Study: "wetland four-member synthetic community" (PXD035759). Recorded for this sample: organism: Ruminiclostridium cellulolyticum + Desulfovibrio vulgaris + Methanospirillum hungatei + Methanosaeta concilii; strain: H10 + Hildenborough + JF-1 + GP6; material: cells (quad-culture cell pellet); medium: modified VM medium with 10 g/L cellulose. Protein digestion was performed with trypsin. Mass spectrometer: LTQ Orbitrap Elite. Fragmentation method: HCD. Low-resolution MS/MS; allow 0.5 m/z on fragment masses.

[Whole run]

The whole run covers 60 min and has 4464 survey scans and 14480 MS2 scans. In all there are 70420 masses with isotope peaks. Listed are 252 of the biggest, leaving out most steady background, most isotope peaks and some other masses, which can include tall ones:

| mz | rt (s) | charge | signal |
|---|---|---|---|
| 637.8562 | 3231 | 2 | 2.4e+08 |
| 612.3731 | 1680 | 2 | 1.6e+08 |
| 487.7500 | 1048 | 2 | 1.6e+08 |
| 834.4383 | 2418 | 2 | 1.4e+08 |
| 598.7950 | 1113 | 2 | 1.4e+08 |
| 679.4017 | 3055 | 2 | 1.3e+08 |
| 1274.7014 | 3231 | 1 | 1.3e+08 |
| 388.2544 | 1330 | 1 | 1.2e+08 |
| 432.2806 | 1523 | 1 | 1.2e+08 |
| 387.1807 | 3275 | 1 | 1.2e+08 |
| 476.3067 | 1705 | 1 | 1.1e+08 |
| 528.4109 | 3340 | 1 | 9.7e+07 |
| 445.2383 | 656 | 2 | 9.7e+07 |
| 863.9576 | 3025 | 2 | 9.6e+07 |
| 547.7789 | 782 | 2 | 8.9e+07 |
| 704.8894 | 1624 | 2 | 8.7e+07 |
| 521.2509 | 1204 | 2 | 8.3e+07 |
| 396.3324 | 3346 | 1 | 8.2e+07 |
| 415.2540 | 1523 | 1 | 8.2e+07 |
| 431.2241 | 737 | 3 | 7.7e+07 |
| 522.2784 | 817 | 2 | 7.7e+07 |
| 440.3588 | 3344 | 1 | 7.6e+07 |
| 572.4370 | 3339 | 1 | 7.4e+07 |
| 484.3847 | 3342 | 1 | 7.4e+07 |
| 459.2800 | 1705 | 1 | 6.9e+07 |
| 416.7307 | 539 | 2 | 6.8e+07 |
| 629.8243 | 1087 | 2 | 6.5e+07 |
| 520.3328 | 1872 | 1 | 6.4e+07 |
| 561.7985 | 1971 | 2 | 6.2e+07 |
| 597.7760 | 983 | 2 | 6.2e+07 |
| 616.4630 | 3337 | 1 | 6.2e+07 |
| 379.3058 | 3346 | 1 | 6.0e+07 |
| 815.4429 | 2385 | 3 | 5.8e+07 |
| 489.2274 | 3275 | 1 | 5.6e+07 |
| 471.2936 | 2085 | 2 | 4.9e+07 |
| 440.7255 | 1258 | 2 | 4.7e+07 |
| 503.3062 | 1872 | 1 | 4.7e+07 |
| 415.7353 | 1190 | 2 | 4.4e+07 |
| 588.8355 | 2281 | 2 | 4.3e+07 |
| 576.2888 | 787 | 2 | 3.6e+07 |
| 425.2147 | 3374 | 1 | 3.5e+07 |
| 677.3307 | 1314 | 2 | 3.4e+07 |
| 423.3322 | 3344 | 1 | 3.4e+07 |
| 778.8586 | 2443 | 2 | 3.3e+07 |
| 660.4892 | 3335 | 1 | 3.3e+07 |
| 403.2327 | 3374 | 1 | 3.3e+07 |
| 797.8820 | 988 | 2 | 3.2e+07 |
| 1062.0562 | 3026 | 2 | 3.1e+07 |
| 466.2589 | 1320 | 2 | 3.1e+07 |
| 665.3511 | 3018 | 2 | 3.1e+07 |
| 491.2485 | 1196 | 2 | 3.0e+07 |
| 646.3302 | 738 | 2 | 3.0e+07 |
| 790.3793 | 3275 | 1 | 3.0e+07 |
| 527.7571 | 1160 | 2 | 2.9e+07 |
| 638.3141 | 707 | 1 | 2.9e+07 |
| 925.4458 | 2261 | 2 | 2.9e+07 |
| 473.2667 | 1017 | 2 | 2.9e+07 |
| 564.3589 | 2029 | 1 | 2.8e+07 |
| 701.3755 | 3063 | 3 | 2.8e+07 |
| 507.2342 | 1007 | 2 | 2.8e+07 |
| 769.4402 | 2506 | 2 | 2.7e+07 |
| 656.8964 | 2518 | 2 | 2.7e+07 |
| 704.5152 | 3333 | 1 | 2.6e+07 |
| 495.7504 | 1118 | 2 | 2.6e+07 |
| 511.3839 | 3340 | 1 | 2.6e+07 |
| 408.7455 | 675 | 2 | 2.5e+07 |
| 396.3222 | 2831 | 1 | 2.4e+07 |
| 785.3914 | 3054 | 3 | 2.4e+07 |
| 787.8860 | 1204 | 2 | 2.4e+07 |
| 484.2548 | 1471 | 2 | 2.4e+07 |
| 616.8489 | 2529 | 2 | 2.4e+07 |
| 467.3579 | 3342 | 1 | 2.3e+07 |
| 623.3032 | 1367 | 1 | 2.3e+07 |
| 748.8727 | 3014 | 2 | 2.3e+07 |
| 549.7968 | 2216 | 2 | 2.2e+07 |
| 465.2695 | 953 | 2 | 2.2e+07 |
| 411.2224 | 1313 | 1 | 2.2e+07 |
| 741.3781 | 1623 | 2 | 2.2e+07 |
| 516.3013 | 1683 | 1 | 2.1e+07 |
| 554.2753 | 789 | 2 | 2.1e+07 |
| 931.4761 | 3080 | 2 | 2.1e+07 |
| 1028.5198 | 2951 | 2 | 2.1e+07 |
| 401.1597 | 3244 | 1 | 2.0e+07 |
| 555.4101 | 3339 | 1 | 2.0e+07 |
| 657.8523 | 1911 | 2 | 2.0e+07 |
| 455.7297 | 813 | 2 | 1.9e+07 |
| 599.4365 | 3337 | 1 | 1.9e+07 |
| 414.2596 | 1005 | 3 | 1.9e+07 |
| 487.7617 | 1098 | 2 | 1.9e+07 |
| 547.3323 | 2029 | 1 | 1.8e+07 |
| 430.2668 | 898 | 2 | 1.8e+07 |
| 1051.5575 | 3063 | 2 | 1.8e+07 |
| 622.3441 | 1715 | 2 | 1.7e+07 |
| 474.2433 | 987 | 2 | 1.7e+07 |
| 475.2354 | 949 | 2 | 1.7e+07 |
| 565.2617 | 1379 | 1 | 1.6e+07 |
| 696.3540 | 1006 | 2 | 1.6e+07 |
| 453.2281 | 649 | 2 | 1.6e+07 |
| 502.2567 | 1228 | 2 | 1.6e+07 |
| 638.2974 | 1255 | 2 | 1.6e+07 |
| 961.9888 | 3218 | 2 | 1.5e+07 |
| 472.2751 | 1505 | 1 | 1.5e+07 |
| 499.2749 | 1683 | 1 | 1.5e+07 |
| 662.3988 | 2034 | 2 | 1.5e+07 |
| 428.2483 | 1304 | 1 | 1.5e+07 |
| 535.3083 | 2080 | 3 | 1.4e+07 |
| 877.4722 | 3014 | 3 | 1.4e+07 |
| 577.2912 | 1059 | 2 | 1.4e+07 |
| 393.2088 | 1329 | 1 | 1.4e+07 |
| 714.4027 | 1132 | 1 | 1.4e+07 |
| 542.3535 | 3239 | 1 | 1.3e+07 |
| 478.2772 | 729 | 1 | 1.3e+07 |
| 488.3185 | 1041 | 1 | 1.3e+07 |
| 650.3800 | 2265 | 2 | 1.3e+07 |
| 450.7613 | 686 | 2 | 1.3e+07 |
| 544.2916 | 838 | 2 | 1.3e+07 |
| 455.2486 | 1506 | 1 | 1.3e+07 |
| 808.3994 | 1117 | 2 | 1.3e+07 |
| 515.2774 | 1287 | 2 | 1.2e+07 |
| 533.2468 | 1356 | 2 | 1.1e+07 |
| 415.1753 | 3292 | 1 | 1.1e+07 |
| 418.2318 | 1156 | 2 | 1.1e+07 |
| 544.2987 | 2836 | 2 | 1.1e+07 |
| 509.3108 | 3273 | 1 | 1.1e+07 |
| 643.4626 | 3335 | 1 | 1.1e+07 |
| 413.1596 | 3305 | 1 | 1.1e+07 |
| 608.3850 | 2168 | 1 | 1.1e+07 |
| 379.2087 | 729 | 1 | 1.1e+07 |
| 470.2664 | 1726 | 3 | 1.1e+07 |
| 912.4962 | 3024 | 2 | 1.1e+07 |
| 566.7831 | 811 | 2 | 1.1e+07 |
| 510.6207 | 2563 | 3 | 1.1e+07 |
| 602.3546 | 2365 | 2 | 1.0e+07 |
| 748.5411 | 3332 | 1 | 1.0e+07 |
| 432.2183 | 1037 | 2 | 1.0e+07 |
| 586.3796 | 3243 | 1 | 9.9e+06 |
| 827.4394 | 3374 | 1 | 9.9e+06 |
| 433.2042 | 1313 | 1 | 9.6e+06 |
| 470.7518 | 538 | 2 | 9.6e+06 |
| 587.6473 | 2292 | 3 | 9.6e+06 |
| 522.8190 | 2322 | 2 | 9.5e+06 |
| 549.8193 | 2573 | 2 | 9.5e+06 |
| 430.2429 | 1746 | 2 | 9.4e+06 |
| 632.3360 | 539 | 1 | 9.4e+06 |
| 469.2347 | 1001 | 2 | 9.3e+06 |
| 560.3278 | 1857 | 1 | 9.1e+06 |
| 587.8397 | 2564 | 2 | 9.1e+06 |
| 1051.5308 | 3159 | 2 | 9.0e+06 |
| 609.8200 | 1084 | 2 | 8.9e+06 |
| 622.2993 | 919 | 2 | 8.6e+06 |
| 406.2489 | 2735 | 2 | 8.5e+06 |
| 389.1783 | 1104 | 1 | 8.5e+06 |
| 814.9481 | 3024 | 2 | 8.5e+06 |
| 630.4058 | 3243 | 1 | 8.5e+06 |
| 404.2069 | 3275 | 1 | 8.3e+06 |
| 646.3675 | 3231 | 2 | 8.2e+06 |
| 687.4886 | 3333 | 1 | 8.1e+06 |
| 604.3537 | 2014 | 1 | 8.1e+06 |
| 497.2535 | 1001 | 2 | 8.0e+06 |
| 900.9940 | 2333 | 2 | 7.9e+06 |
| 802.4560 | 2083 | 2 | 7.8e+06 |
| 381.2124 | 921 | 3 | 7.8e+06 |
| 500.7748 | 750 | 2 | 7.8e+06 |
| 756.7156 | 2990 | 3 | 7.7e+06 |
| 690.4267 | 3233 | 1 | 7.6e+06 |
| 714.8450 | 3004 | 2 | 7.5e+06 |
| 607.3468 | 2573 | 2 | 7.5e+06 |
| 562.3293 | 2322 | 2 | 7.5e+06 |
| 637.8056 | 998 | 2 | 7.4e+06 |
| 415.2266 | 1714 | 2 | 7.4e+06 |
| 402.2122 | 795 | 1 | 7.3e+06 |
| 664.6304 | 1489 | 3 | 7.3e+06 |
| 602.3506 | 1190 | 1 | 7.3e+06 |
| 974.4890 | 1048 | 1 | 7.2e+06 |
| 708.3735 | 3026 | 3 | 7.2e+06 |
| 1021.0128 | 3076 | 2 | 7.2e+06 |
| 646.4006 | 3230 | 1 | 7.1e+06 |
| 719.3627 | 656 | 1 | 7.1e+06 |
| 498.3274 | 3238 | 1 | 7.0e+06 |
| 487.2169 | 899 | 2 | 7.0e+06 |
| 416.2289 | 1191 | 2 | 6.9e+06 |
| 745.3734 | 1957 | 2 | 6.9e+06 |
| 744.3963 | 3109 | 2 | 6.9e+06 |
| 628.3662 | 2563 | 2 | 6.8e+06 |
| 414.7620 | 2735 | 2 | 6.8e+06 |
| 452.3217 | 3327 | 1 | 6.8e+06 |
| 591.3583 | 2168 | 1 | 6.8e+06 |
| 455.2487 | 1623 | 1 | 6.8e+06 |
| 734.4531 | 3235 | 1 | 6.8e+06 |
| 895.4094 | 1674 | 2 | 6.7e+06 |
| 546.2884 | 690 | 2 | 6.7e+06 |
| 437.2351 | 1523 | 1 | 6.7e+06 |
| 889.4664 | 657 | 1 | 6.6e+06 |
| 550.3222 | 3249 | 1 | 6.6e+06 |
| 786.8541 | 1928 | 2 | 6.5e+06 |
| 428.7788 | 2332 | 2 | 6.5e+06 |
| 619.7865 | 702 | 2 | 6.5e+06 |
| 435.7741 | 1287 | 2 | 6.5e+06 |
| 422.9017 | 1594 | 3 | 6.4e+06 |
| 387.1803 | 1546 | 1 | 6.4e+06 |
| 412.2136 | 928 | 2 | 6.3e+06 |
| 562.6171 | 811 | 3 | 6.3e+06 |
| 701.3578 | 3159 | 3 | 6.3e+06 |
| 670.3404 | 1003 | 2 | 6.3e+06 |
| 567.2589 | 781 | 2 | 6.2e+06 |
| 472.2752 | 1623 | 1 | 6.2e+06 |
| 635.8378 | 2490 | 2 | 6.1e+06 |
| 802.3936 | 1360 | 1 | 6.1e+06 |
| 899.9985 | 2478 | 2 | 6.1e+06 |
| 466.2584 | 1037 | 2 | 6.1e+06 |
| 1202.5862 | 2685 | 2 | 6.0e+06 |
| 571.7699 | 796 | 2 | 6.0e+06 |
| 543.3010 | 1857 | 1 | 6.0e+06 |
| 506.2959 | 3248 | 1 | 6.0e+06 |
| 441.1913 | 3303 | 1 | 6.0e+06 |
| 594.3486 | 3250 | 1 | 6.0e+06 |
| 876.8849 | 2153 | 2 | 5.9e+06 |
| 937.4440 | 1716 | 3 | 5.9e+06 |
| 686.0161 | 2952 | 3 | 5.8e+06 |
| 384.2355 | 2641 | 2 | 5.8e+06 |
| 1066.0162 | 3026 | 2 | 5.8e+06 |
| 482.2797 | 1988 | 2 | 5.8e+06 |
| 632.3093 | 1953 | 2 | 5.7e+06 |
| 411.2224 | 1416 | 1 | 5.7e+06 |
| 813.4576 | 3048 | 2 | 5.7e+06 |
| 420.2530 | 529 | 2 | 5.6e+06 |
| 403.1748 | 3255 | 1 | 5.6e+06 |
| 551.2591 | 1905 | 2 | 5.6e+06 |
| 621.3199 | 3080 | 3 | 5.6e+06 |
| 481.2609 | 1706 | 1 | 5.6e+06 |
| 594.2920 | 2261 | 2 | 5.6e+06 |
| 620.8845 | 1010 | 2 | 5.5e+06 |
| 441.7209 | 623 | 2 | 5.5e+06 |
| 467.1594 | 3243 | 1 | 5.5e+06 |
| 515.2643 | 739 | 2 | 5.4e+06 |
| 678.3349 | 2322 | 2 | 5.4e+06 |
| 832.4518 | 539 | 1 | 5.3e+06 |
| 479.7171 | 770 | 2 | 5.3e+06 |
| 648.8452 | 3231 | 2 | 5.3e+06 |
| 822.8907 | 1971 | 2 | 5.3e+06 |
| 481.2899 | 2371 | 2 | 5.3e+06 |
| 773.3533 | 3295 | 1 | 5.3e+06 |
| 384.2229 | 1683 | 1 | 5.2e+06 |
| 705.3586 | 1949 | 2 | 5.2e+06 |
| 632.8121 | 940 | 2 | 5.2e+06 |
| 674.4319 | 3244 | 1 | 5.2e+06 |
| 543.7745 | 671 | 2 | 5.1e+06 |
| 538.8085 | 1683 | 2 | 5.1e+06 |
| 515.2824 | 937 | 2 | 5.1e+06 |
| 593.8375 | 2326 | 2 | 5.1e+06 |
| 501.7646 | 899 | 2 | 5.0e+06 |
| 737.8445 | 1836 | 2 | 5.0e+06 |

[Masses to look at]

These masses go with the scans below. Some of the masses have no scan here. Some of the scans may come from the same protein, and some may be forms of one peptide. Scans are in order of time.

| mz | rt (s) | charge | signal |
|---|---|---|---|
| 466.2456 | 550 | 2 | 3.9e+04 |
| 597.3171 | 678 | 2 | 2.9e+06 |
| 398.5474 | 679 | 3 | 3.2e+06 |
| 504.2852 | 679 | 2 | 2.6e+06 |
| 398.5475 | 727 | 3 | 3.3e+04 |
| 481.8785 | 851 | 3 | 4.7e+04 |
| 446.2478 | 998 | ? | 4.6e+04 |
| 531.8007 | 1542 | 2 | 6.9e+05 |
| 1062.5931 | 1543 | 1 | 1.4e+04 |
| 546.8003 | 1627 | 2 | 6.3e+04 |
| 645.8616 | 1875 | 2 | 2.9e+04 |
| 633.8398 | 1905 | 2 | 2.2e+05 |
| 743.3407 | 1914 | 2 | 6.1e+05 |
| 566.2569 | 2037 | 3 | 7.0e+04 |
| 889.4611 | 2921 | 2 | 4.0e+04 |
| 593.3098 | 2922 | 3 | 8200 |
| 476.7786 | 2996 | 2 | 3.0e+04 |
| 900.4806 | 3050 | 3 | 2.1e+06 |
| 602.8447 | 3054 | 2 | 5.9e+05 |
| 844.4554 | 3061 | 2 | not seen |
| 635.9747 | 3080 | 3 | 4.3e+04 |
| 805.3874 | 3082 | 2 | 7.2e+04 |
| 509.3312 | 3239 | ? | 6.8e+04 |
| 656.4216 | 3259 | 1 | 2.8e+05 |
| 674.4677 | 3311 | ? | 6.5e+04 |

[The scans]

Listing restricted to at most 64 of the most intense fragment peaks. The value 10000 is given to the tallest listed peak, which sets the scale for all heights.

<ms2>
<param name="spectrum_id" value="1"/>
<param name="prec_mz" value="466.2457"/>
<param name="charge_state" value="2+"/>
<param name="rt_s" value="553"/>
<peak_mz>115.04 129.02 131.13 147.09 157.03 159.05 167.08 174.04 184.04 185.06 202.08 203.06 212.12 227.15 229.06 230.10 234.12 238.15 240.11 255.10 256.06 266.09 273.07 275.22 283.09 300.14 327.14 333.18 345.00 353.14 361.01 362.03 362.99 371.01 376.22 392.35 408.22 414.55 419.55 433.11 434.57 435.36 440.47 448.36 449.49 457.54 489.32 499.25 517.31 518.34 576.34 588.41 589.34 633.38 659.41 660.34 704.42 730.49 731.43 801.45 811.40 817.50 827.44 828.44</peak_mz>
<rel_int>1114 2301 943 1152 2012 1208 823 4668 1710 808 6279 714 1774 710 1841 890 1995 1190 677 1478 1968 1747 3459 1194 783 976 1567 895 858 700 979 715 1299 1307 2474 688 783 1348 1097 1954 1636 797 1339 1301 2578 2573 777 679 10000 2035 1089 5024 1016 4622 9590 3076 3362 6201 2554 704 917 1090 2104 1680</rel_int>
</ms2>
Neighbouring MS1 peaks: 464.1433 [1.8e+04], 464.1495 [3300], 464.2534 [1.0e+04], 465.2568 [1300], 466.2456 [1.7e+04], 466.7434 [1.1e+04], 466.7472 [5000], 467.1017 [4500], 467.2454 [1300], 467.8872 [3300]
Peak identities: 147.09 y1, 234.12 y2, 333.18 y3, 517.31 y5, 588.41 y6, 659.41 y7, 730.49 y8, 817.50 y9, 202.08 b2, 273.07 b3, 499.25 y5-H2O, 184.04 b2-H2O, 255.10 b3-H2O, 256.06 b3-NH3, 327.14 b4-NH3, 174.04 a2, 457.54 precursor-H2O^2, 518.34 y5 13C, 589.34 y6 13C, 660.34 y7 13C, 731.43 y8 13C
Proposed sequence: NSAAAPSVSK, 0.99
Source protein: DEAD/DEAH box helicase domain protein (Ccel_0304, B8I5B1)

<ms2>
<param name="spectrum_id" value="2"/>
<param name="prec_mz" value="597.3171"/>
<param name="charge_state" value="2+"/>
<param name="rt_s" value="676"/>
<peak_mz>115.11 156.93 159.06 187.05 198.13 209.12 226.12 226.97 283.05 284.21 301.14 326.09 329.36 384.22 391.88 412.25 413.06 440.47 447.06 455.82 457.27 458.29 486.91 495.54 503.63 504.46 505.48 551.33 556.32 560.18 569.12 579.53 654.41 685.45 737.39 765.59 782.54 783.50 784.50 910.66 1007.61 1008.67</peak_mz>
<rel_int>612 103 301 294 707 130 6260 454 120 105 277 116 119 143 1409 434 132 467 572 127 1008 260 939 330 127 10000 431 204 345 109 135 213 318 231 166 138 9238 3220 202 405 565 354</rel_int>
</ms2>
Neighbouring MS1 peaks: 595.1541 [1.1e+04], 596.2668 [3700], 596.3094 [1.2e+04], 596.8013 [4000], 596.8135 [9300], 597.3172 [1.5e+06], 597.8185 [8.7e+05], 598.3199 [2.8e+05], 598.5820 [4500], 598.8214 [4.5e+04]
Peak identities: 457.27 y4, 556.32 y5, 685.45 y6, 782.54 y7, 391.88 y7^2, 910.66 y8, 1007.61 y9, 504.46 y9^2, 187.05 b2, 412.25 b4, 737.39 b7, 159.06 a2, 413.06 b4 13C, 458.29 y4 13C, 783.50 y7 13C, 1008.67 y9 13C
Proposed sequence: GEPQPEVPGRK, 0.99
Source protein: DUF2089 domain-containing protein (Ccel_0253, B8I560)

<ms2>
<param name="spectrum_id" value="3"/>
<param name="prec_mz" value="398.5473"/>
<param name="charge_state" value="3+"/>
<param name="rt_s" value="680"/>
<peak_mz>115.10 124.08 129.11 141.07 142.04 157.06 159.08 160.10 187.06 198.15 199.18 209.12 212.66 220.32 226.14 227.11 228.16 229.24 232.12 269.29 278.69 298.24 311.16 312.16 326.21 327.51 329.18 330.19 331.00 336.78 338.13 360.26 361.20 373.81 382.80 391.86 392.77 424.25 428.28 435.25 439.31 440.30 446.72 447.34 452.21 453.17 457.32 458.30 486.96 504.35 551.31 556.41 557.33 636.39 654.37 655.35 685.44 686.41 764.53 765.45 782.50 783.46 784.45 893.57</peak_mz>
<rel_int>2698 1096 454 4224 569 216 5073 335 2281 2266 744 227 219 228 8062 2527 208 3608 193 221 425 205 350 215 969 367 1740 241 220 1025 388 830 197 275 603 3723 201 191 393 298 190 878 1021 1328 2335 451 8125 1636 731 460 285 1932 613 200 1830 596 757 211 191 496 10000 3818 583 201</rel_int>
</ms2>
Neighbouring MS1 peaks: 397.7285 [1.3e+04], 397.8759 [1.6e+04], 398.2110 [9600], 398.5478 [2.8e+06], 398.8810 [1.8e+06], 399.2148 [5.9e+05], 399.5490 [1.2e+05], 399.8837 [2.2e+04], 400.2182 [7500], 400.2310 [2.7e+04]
Same neutral mass as scan 2, in a different charge state and at about the same time. Shared peaks include scan 2's b2, y4, y5, y6, y7, y7^2 and y9^2.
Peak identities: 360.26 y3, 457.32 y4, 556.41 y5, 278.69 y5^2, 685.44 y6, 782.50 y7, 391.86 y7^2, 504.35 y9^2, 336.78 y9^3, 187.06 b2, 129.11 y1-H2O, 439.31 y4-H2O, 440.30 y4-NH3, 765.45 y7-NH3, 382.80 y7-H2O^2, 159.08 a2, 229.24 y6^3 or y4^2, 361.20 y3 13C, 458.30 y4 13C, 557.33 y5 13C, 686.41 y6 13C, 783.46 y7 13C
Proposed sequence: GEPQPEVPGRK, 0.99
Source protein: DUF2089 domain-containing protein (Ccel_0253, B8I560)

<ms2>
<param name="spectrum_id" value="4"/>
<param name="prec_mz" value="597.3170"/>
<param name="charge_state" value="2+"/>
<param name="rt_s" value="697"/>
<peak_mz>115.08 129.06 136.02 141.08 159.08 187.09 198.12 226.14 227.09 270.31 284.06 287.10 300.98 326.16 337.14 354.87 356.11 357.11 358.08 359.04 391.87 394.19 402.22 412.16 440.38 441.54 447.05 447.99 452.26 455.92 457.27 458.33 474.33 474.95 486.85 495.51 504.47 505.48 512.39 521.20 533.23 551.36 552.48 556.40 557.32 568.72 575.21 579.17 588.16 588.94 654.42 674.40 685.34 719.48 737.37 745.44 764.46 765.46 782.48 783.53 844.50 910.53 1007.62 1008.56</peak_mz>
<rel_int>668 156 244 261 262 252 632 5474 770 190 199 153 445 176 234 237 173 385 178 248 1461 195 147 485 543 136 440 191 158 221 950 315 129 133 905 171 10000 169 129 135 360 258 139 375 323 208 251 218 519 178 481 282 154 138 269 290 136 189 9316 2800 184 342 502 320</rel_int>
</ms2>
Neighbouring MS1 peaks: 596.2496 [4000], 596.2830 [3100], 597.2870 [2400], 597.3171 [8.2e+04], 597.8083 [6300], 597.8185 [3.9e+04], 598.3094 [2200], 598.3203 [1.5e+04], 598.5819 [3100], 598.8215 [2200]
The same precursor as scan 2 and at about the same time. Shared peaks include that scan's b7, y4, y5, y7, y7^2, y8, y9 and y9^2.
Peak identities: 457.27 y4, 556.40 y5, 782.48 y7, 391.87 y7^2, 910.53 y8, 455.92 y8^2, 1007.62 y9, 504.47 y9^2, 187.09 b2, 412.16 b4, 737.37 b7, 440.38 y4-NH3, 159.08 a2, 441.54 y4-NH3 13C, 458.33 y4 13C, 783.53 y7 13C, 1008.56 y9 13C
Proposed sequence: GEPQPEVPGRK, 0.99
Source protein: DUF2089 domain-containing protein (Ccel_0253, B8I560)

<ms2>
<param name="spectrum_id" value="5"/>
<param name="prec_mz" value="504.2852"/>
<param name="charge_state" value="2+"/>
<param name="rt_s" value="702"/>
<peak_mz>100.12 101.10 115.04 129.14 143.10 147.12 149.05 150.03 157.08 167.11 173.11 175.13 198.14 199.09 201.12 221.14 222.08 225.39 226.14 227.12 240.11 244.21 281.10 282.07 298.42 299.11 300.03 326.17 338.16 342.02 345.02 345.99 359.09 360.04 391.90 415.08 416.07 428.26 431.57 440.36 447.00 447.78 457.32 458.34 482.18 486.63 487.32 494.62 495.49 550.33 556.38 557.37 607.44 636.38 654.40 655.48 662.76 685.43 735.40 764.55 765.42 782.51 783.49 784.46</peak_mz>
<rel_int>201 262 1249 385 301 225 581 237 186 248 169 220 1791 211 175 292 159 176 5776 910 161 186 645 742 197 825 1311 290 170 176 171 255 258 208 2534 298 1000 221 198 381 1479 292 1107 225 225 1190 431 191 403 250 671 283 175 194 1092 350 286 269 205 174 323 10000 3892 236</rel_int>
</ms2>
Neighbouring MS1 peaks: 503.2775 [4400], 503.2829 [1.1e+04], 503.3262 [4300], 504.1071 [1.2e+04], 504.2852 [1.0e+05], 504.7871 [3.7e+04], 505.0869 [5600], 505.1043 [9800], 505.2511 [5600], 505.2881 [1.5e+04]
Against scan 4, the neutral mass is about 186.06 Da lighter. The two peak together, so the shorter may have broken off the longer in the ion source. Shared peaks include that scan's y4, y5, y7 and y7^2. Shifted by that mass: that scan's b4 to 226.14 (b2 here).
Peak identities: 147.12 y1, 457.32 y4, 556.38 y5, 685.43 y6, 782.51 y7, 391.90 y7^2, 226.14 b2, 129.14 y1-H2O, 440.36 y4-NH3, 765.42 y7-NH3, 447.00 y8-H2O^2, 198.14 a2, 458.34 y4 13C, 557.37 y5 13C, 783.49 y7 13C
Proposed sequence: PQPEVPGRK, 0.99
Source protein: DUF2089 domain-containing protein (Ccel_0253, B8I560)

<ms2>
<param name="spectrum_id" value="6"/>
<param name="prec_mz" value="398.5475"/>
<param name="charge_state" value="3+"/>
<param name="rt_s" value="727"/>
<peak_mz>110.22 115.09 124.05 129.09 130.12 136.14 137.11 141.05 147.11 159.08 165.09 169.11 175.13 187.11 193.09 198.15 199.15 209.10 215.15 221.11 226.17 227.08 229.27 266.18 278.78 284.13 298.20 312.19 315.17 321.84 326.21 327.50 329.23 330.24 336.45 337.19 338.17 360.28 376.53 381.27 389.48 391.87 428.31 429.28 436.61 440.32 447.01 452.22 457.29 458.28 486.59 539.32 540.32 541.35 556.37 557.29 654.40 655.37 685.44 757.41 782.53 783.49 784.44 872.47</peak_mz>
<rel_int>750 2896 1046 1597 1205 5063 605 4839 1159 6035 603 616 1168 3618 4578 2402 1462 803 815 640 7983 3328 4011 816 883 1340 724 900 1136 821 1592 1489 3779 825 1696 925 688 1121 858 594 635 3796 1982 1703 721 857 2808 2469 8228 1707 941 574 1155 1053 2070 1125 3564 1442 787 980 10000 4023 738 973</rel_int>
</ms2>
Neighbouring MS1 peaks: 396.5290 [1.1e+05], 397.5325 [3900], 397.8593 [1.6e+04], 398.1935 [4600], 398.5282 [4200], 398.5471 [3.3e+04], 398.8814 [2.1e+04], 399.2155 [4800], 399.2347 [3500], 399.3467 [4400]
The same precursor as scan 3. Recurring here: scan 3's b2, y3, y4, y5, y5^2, y6, y7 and y7^2.
Peak identities: 147.11 y1, 360.28 y3, 457.29 y4, 556.37 y5, 278.78 y5^2, 685.44 y6, 782.53 y7, 391.87 y7^2, 187.11 b2, 284.13 b3, 129.09 y1-H2O, 440.32 y4-NH3, 539.32 y5-NH3, 169.11 b2-H2O, 266.18 b3-H2O, 159.08 a2, 229.27 y6^3 or y4^2, 458.28 y4 13C, 783.49 y7 13C
Proposed sequence: GEPQPEVPGRK, 0.99
Source protein: DUF2089 domain-containing protein (Ccel_0253, B8I560)

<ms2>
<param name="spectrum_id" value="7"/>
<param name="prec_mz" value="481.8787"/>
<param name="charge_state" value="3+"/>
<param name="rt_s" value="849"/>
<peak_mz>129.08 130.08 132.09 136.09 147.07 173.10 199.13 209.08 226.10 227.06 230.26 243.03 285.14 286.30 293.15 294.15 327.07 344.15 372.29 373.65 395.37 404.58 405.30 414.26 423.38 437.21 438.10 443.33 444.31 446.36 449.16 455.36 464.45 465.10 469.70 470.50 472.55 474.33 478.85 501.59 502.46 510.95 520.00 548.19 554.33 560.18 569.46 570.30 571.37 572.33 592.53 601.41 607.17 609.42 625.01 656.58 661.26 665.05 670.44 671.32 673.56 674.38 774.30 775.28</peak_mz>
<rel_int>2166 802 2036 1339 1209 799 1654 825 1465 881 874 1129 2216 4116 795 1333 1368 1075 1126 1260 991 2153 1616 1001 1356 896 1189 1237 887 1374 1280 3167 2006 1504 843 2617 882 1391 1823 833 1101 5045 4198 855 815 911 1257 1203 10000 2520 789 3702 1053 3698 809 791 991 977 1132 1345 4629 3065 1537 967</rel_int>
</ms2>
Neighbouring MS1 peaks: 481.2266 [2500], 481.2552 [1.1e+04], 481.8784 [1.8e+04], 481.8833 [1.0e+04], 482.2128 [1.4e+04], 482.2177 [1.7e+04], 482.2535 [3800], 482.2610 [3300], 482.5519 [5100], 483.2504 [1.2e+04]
Peak identities: 147.07 y1, 294.15 y2, 423.38 y3, 671.32 y5, 455.36 y7^2, 520.00 y8^2, 601.41 y9^2, 243.03 b2, 129.08 y1-H2O, 592.53 y9-H2O^2, 226.10 b2-NH3, 510.95 b8^2 or y8-H2O^2, 136.09 Y immonium
Proposed sequence: NQYETHTFEM(+15.99)K, 0.99
Source protein: DUF4179 domain-containing protein (Ccel_2174, B8I483)

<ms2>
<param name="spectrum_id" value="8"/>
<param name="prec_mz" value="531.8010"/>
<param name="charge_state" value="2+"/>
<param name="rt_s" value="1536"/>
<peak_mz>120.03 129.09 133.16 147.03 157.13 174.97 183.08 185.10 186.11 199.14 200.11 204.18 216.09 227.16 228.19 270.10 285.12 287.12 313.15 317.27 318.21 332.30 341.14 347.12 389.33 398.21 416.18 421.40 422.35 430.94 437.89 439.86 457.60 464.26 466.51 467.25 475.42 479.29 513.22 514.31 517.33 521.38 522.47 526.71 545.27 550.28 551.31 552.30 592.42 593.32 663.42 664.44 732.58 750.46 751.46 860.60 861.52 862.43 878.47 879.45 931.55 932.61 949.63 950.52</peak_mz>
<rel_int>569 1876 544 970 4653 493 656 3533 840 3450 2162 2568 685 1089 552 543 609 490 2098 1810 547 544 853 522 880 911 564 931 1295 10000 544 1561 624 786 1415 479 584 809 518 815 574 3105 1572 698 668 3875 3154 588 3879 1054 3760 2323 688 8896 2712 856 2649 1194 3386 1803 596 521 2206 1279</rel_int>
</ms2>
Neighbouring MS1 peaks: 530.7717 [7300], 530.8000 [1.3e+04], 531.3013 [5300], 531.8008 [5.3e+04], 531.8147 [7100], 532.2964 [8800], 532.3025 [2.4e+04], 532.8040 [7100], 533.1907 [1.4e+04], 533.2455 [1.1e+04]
Peak identities: 147.03 y1, 204.18 y2, 317.27 y3, 464.26 y4, 521.38 y5, 592.42 y6, 663.42 y7, 332.30 y7^2, 750.46 y8, 878.47 y9, 439.86 y9^2, 949.63 y10, 475.42 y10^2, 185.10 b2, 313.15 b3, 129.09 y1-H2O, 732.58 y8-H2O, 860.60 y9-H2O, 861.52 y9-NH3, 931.55 y10-H2O, 157.13 a2, 514.31 a6, 120.03 F immonium, 593.32 y6 13C, 751.46 y8 13C, 862.43 y9-NH3 13C, 879.45 y9 13C, 950.52 y10 13C
Proposed sequence: LAQSAAGFLGK, 0.99
Source protein: Transcriptional regulator, AbrB family (Ccel_3088, B8I054)

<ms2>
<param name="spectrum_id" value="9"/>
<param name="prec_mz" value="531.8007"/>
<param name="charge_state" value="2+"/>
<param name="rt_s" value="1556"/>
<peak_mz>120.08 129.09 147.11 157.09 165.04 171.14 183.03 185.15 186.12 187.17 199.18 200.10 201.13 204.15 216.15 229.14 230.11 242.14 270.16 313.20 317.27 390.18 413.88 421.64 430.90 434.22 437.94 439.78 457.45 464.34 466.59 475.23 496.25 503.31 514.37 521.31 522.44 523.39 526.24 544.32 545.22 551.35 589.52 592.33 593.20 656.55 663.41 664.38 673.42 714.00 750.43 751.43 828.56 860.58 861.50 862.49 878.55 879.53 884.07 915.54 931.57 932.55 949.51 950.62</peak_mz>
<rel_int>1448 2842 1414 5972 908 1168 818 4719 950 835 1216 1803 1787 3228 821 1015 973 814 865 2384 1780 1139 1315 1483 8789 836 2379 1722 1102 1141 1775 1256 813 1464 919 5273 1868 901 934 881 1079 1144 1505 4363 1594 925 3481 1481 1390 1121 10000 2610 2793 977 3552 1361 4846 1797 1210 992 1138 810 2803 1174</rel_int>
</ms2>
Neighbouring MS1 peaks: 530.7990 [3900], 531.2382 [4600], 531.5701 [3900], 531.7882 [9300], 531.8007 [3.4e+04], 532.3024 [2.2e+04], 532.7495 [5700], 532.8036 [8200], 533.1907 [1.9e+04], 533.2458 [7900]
Same precursor as scan 8 and at about the same time. Shared peaks include scan 8's y5, y6, y7, y8, y9, y9^2, y10 and y10^2.
Peak identities: 147.11 y1, 204.15 y2, 317.27 y3, 464.34 y4, 521.31 y5, 592.33 y6, 663.41 y7, 750.43 y8, 878.55 y9, 439.78 y9^2, 949.51 y10, 475.23 y10^2, 185.15 b2, 313.20 b3, 129.09 y1-H2O, 861.50 y9-NH3, 430.90 y9-H2O^2, 157.09 a2, 120.08 F immonium, 522.44 y5 13C, 593.20 y6 13C, 664.38 y7 13C, 751.43 y8 13C, 862.49 y9-NH3 13C, 879.53 y9 13C, 950.62 y10 13C
Proposed sequence: LAQSAAGFLGK, 0.99
Source protein: Transcriptional regulator, AbrB family (Ccel_3088, B8I054)

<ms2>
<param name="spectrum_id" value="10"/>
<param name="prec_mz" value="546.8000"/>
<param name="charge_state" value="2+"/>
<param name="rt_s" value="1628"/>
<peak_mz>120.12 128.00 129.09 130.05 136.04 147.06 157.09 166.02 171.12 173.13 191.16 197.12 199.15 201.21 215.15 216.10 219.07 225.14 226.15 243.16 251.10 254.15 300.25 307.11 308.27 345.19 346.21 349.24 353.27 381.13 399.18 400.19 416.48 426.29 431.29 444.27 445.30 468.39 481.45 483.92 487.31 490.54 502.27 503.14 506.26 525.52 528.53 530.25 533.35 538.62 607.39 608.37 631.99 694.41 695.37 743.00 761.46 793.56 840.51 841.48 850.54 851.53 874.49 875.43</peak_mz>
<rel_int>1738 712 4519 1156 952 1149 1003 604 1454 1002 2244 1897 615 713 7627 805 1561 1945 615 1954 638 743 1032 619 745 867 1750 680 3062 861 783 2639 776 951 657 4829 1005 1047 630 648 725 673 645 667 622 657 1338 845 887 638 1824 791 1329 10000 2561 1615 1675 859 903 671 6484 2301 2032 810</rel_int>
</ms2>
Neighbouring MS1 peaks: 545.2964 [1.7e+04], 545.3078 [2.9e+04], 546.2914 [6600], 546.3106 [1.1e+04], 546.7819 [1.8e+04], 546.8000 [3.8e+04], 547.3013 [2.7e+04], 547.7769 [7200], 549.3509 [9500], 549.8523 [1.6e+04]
Peak identities: 147.06 y1, 444.27 y4, 607.39 y5, 694.41 y6, 793.56 y7, 850.54 y8, 243.16 b2, 300.25 b3, 399.18 b4, 129.09 y1-H2O, 225.14 b2-H2O, 215.15 a2, 136.04 Y immonium, 445.30 y4 13C, 608.37 y5 13C, 695.37 y6 13C, 851.53 y8 13C
Proposed sequence: ELGVSYPTVK, 0.99
Source protein: DUF2089 domain-containing protein (Ccel_0253, B8I560)

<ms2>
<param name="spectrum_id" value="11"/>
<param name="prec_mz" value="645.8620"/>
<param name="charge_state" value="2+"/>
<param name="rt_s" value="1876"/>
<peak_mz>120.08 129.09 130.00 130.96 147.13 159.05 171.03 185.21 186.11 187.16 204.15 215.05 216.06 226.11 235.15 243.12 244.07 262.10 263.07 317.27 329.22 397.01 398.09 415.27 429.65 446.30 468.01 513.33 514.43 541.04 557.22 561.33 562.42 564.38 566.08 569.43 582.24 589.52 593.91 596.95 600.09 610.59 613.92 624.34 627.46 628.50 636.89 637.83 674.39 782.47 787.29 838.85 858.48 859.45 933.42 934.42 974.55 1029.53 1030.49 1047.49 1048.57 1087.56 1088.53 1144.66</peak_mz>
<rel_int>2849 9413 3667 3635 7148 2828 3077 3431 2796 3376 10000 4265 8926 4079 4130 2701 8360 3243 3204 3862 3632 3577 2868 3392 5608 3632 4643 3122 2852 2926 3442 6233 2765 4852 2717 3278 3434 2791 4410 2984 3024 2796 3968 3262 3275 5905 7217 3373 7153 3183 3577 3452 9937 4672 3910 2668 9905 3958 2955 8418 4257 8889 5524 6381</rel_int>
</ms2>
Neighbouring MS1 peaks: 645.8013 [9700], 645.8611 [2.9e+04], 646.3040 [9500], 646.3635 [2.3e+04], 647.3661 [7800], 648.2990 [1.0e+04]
Peak identities: 147.13 y1, 204.15 y2, 317.27 y3, 468.01 y8^2, 610.59 y11^2, 513.33 b5, 974.55 b9, 1087.56 b10, 1144.66 b11, 129.09 y1-H2O, 446.30 y4-H2O, 566.08 y10-H2O^2, 636.89 precursor-H2O^2, 120.08 F immonium, 1088.53 b10 13C
Proposed sequence: AAVDRVQSFLGK, 0.99
Source protein: DEAD/DEAH box helicase domain protein (Ccel_0304, B8I5B1)

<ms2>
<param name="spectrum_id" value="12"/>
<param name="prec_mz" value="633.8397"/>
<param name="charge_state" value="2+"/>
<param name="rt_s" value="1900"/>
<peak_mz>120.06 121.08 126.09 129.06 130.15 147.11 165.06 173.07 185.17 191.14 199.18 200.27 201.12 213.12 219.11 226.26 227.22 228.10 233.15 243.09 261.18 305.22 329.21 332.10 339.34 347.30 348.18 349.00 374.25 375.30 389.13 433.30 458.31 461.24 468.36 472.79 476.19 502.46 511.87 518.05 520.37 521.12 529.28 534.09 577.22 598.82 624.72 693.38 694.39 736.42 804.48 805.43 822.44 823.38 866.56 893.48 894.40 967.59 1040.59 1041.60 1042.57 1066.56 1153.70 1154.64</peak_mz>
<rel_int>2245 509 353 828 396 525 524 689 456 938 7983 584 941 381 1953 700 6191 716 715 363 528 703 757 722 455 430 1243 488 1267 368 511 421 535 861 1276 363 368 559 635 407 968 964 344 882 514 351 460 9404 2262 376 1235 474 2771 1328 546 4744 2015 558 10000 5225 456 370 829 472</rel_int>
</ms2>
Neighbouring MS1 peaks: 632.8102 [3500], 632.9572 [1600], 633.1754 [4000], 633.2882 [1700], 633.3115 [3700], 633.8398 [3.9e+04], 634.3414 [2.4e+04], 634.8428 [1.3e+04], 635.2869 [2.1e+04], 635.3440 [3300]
Peak identities: 147.11 y1, 305.22 y3, 468.36 y4, 693.38 y6, 347.30 y6^2, 822.44 y7, 893.48 y8, 1040.59 y9, 521.12 y9^2, 1153.70 y10, 227.22 b2, 374.25 b3, 129.06 y1-H2O, 201.12 y2-NH3, 804.48 y7-H2O, 199.18 a2, 120.06 F immonium, 375.30 b3 13C, 694.39 y6 13C, 823.38 y7 13C, 894.40 y8 13C, 1041.60 y9 13C, 1154.64 y10 13C
Proposed sequence: ILFAEPQYSAK, 0.99
Source protein: Periplasmic solute binding protein (Ccel_1156, B8I013)

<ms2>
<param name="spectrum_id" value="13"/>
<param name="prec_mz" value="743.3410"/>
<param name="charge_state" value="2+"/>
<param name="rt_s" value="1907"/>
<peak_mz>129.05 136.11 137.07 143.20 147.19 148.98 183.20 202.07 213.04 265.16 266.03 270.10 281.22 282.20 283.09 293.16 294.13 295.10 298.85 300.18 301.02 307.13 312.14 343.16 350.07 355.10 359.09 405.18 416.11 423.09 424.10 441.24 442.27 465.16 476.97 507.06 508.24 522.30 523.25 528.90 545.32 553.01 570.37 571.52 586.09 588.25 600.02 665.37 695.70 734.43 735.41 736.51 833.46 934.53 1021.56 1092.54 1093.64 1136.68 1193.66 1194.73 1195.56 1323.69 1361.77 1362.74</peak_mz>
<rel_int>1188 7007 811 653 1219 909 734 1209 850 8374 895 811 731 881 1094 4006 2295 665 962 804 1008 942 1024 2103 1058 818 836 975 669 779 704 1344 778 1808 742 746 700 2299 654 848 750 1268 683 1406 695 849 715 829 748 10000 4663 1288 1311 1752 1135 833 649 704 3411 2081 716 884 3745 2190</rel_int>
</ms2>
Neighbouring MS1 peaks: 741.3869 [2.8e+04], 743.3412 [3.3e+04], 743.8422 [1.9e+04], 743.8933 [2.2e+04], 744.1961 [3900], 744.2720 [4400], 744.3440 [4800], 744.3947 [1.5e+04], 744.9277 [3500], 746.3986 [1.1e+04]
Peak identities: 147.19 y1, 522.30 y4, 833.46 y7, 934.53 y8, 1021.56 y9, 1136.68 y10, 1193.66 y11, 293.16 b2, 350.07 b3, 465.16 b4, 129.05 y1-H2O, 405.18 y3-H2O, 265.16 a2, 523.25 y4 13C, 1194.73 y11 13C
Proposed sequence: YEGDSTVPDVEFK, 0.99
Source protein: DUF4179 domain-containing protein (Ccel_2174, B8I483)

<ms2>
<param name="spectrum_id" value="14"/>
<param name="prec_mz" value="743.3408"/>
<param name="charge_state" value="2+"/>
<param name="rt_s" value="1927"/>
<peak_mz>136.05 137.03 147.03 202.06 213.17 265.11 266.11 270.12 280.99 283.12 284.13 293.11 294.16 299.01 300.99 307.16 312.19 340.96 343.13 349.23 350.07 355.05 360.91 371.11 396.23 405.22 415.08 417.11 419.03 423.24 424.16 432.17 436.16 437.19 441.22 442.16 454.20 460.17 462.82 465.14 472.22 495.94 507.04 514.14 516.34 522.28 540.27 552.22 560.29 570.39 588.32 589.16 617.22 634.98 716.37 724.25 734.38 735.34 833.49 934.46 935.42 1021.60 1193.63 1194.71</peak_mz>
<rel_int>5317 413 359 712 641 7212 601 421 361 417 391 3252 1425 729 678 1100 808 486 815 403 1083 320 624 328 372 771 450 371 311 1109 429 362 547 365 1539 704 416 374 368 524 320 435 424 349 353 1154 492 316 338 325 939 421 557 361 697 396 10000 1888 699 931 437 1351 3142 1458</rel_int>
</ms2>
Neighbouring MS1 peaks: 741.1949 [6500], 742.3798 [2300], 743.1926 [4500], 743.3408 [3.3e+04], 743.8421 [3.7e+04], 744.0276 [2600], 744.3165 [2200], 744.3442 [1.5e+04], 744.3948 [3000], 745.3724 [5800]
Same precursor as scan 13 and at about the same time. The peaks in common include that scan's b3, b4, y1, y4, y7, y8, y9 and y11.
Peak identities: 147.03 y1, 294.16 y2, 423.24 y3, 522.28 y4, 833.49 y7, 934.46 y8, 1021.60 y9, 1193.63 y11, 293.11 b2, 350.07 b3, 465.14 b4, 552.22 b5, 405.22 y3-H2O, 716.37 y6-H2O, 588.32 y11-H2O^2, 265.11 a2, 424.16 y3 13C, 935.42 y8 13C, 1194.71 y11 13C
Proposed sequence: YEGDSTVPDVEFK, 0.99
Source protein: DUF4179 domain-containing protein (Ccel_2174, B8I483)

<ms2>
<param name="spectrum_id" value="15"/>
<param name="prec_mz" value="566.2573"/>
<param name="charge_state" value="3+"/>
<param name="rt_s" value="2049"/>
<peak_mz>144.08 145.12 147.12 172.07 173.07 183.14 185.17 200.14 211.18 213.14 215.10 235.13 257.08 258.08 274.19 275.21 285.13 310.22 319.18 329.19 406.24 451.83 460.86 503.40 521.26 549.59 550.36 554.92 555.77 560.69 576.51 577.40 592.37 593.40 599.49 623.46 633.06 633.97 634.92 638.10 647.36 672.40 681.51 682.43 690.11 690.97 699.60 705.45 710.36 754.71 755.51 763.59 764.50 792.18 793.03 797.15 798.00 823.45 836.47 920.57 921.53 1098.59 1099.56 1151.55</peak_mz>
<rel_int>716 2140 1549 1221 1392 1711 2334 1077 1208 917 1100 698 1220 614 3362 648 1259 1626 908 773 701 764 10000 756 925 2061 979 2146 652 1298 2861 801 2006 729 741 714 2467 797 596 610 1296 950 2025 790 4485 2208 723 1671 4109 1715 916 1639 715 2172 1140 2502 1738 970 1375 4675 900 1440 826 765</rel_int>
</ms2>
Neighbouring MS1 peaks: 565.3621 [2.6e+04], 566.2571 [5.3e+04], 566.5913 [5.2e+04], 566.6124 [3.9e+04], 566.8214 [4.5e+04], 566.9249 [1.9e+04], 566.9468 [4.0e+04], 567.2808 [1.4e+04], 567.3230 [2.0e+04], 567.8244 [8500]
Peak identities: none
Proposed sequence: unknown

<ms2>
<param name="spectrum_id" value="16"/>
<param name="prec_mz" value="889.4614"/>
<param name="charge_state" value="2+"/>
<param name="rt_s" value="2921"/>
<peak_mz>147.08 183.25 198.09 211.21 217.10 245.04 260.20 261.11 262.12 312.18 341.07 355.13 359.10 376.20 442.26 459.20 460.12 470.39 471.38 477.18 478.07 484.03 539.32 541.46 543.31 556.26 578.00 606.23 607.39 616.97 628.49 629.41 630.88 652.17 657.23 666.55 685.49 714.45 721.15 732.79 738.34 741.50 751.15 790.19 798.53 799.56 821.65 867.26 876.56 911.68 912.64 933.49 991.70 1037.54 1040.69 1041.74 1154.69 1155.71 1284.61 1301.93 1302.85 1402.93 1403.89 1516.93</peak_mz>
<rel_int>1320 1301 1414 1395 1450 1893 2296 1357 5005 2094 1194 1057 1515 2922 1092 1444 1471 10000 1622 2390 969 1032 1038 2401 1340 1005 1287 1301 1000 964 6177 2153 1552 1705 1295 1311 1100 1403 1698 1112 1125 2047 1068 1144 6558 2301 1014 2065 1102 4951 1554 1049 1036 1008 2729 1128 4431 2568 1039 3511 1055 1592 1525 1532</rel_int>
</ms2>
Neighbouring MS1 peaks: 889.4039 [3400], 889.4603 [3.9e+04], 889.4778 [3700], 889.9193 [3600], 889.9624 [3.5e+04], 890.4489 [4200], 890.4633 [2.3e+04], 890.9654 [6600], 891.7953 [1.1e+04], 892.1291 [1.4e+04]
Peak identities: 147.08 y1, 260.20 y2, 470.39 y4, 541.46 y5, 628.49 y6, 741.50 y7, 798.53 y8, 911.68 y9, 1040.69 y10, 1154.69 y11, 578.00 y11^2, 1301.93 y12, 1402.93 y13, 1516.93 y14, 262.12 b2, 376.20 b3, 477.18 b4, 738.34 b6, 867.26 b7, 1037.54 b9, 245.04 b2-NH3, 359.10 b3-NH3, 459.20 b4-H2O, 460.12 b4-NH3, 606.23 b5-H2O, 471.38 y4 13C, 478.07 b4 13C, 629.41 y6 13C, 799.56 y8 13C, 912.64 y9 13C, 1041.74 y10 13C, 1155.71 y11 13C, 1302.85 y12 13C, 1403.89 y13 13C
Proposed sequence: M(+15.99)NNTFNELGISAPILK, 0.99
Source protein: DEAD/DEAH box helicase domain protein (Ccel_0304, B8I5B1)

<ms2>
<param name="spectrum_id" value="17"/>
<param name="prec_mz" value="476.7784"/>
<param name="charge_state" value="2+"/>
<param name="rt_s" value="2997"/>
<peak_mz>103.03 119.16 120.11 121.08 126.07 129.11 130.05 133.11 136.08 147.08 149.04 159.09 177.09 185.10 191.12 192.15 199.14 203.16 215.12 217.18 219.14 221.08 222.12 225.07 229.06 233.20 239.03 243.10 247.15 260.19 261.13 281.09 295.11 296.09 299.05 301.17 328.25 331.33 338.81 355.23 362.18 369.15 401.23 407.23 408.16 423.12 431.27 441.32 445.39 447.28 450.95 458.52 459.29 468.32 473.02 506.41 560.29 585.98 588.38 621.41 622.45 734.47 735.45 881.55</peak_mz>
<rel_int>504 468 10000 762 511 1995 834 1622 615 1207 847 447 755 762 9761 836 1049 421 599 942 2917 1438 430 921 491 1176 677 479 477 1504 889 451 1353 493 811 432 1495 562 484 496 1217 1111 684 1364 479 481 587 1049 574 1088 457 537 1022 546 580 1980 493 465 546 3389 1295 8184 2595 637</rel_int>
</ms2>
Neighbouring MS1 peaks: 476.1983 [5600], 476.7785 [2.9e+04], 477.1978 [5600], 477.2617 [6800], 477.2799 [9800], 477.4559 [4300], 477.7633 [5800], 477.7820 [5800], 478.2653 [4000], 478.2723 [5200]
Peak identities: 147.08 y1, 260.19 y2, 407.23 y3, 506.41 y4, 621.41 y5, 734.47 y6, 881.55 y7, 441.32 y7^2, 219.14 b2, 447.28 b4, 129.11 y1-H2O, 243.10 y2-NH3, 191.12 a2, 120.11 F immonium, 408.16 y3 13C, 622.45 y5 13C, 735.45 y6 13C
Proposed sequence: AFLDVFIK, 0.99
Source protein: DUF2089 domain-containing protein (Ccel_0253, B8I560)

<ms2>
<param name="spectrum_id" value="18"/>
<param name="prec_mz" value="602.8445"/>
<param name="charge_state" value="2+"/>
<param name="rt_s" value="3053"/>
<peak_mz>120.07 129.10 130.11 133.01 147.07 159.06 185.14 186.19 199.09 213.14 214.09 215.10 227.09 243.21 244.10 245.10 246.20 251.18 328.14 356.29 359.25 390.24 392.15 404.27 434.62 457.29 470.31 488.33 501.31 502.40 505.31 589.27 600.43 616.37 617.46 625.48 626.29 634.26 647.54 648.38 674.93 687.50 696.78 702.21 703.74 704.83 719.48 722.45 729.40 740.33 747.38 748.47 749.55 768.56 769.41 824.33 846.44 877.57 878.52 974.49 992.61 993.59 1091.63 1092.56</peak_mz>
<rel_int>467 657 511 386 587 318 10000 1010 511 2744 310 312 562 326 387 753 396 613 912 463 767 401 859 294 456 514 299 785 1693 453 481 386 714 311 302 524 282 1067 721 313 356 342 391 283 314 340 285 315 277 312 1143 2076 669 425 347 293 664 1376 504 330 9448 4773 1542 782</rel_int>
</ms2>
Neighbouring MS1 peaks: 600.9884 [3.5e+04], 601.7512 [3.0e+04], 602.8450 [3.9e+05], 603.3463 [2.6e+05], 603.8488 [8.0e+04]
Peak identities: 147.07 y1, 246.20 y2, 359.25 y3, 488.33 y4, 748.47 y6, 877.57 y7, 992.61 y8, 1091.63 y9, 213.14 b2, 328.14 b3, 457.29 b4, 846.44 b7, 129.10 y1-H2O, 470.31 y4-H2O, 974.49 y8-H2O, 185.14 a2, 120.07 F immonium, 749.55 y6 13C, 878.52 y7 13C, 993.59 y8 13C, 1092.56 y9 13C
Proposed sequence: LVDEFLELVK, 0.99
Source protein: Peptidase T-like protein (Ccel_2277, B8I4W0)

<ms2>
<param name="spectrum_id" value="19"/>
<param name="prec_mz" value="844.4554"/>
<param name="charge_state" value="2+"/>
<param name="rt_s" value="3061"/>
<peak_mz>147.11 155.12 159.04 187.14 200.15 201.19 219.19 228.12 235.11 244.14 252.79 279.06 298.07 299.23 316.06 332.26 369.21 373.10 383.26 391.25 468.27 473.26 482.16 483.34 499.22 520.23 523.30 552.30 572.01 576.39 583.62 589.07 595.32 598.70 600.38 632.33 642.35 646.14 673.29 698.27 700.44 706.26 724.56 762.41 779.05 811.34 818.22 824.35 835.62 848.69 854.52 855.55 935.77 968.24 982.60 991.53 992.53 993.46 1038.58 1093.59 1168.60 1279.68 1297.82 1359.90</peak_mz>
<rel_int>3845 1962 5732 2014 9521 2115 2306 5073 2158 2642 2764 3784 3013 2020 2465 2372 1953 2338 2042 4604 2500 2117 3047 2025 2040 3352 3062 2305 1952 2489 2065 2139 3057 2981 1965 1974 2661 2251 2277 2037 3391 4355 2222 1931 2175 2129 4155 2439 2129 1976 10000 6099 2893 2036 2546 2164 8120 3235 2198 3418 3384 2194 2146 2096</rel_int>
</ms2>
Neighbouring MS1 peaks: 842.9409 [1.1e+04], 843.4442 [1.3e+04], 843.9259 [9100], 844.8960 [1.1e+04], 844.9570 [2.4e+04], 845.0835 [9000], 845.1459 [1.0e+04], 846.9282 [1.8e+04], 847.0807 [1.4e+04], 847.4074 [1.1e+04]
Peak identities: 147.11 y1, 700.44 y6, 854.52 y8, 982.60 y9, 1168.60 y10, 1297.82 y11, 228.12 b2, 391.25 b3, 520.23 b4, 706.26 b5, 1279.68 y11-H2O, 373.10 b3-H2O, 200.15 a2, 835.62 precursor-H2O^2, 159.04 W immonium, 855.55 y8 13C
Proposed sequence: NLYEWQPGDIVILK, 0.95
Source protein: DUF1287 domain-containing protein (Ccel_0621, B8I778)

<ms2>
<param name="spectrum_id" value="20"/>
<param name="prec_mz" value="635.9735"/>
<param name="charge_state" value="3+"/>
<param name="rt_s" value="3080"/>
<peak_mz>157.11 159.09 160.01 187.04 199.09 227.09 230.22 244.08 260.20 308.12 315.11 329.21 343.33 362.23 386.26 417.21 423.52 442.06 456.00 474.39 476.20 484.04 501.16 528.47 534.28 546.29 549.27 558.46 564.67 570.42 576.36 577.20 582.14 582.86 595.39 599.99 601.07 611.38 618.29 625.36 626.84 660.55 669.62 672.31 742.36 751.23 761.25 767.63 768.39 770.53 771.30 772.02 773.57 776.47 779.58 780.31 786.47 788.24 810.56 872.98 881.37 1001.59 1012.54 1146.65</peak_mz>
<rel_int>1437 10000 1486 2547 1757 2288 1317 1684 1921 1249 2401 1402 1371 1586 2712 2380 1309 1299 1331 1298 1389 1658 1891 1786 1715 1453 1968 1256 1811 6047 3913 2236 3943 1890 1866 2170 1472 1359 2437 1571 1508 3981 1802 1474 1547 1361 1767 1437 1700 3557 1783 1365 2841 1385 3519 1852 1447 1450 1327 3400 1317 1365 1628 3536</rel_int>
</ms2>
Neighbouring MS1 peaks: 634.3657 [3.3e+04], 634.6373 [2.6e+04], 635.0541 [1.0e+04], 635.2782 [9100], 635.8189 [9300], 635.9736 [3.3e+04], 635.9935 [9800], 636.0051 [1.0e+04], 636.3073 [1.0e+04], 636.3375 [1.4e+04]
Peak identities: none
Proposed sequence: unassigned

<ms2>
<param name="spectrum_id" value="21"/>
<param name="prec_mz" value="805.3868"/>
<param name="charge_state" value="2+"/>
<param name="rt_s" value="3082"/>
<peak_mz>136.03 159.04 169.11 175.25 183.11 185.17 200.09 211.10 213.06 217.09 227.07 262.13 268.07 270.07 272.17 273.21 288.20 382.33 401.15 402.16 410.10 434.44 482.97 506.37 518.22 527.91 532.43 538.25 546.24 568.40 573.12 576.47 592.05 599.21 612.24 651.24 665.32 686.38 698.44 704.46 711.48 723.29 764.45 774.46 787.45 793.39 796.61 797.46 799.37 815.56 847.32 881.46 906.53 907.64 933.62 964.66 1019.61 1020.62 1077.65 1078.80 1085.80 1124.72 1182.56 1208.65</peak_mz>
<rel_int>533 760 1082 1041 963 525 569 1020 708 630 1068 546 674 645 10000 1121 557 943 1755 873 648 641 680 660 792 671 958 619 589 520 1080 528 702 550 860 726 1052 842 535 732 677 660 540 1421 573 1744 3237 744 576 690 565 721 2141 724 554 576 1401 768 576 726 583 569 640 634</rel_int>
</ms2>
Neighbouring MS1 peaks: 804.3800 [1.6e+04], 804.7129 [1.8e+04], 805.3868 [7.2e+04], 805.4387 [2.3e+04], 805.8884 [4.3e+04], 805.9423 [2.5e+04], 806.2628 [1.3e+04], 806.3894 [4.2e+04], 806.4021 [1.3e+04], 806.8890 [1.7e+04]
Peak identities: 175.25 y1, 272.17 y2, 518.22 y4, 665.32 y5, 793.39 y6, 906.53 y7, 1019.61 y8, 1182.56 y9, 159.04 b2, 704.46 b7, 410.10 b5-H2O, 573.12 b6-H2O, 686.38 b7-H2O, 799.37 b8-H2O, 796.61 precursor-H2O^2, 136.03 Y immonium, 907.64 y7 13C, 1020.62 y8 13C
Proposed sequence: TGGPDYLLQFMDPR, 0.99
Source protein: L-glutamate gamma-semialdehyde dehydrogenase (putA, Q725V6, Nitratidesulfovibrio vulgaris)

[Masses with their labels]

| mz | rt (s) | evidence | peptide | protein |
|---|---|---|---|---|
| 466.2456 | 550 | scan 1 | NSAAAPSVSK | DEAD/DEAH box helicase domain protein (B8I5B1) |
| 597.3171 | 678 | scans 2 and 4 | GEPQPEVPGRK | DUF2089 domain-containing protein (B8I560) |
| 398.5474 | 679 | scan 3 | GEPQPEVPGRK | DUF2089 domain-containing protein (B8I560) |
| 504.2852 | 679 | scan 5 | PQPEVPGRK | DUF2089 domain-containing protein (B8I560) |
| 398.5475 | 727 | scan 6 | GEPQPEVPGRK | DUF2089 domain-containing protein (B8I560) |
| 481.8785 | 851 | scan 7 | NQYETHTFEM(+15.99)K | DUF4179 domain-containing protein (B8I483) |
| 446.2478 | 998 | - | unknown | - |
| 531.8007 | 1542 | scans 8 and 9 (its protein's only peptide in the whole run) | LAQSAAGFLGK | Transcriptional regulator, AbrB family (B8I054) (rests on one peptide) |
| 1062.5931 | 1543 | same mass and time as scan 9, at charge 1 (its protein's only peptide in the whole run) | LAQSAAGFLGK | Transcriptional regulator, AbrB family (B8I054) (rests on one peptide) |
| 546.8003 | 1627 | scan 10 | ELGVSYPTVK | DUF2089 domain-containing protein (B8I560) |
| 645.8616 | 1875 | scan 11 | AAVDRVQSFLGK | DEAD/DEAH box helicase domain protein (B8I5B1) |
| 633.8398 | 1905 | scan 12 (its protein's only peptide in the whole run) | ILFAEPQYSAK | Periplasmic solute binding protein (B8I013) (rests on one peptide) |
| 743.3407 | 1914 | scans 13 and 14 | YEGDSTVPDVEFK | DUF4179 domain-containing protein (B8I483) |
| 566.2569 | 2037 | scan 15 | unknown | - |
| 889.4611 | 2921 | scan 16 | M(+15.99)NNTFNELGISAPILK | DEAD/DEAH box helicase domain protein (B8I5B1) |
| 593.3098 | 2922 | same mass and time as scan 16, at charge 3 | M(+15.99)NNTFNELGISAPILK | DEAD/DEAH box helicase domain protein (B8I5B1) |
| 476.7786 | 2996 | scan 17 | AFLDVFIK | DUF2089 domain-containing protein (B8I560) |
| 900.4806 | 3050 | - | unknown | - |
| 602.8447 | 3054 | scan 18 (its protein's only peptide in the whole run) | LVDEFLELVK | Peptidase T-like protein (B8I4W0) (rests on one peptide) |
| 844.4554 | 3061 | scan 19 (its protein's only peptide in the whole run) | NLYEWQPGDIVILK | DUF1287 domain-containing protein (B8I778) (rests on one peptide) |
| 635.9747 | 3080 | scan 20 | unknown | - |
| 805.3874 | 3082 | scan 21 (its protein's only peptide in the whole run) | TGGPDYLLQFMDPR | putA (rests on one peptide) |
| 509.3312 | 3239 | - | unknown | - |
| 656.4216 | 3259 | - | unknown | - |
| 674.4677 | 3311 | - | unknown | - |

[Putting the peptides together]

- Scans 1, 11 and 16: 3 peptides of DEAD/DEAH box helicase domain protein (Ccel_0304, B8I5B1). These scans cover residues 1-16, 252-263 and 499-508 of its 542 residues.
- Scans 2, 3, 4, 5, 6, 10 and 17: 4 peptides of DUF2089 domain-containing protein (Ccel_0253, B8I560). These scans cover residues 48-55, 66-75 and 89-99 of its 122 residues.
- Scans 7, 13 and 14: 2 peptides of DUF4179 domain-containing protein (Ccel_2174, B8I483). These scans cover residues 201-213 and 355-365 of its 365 residues.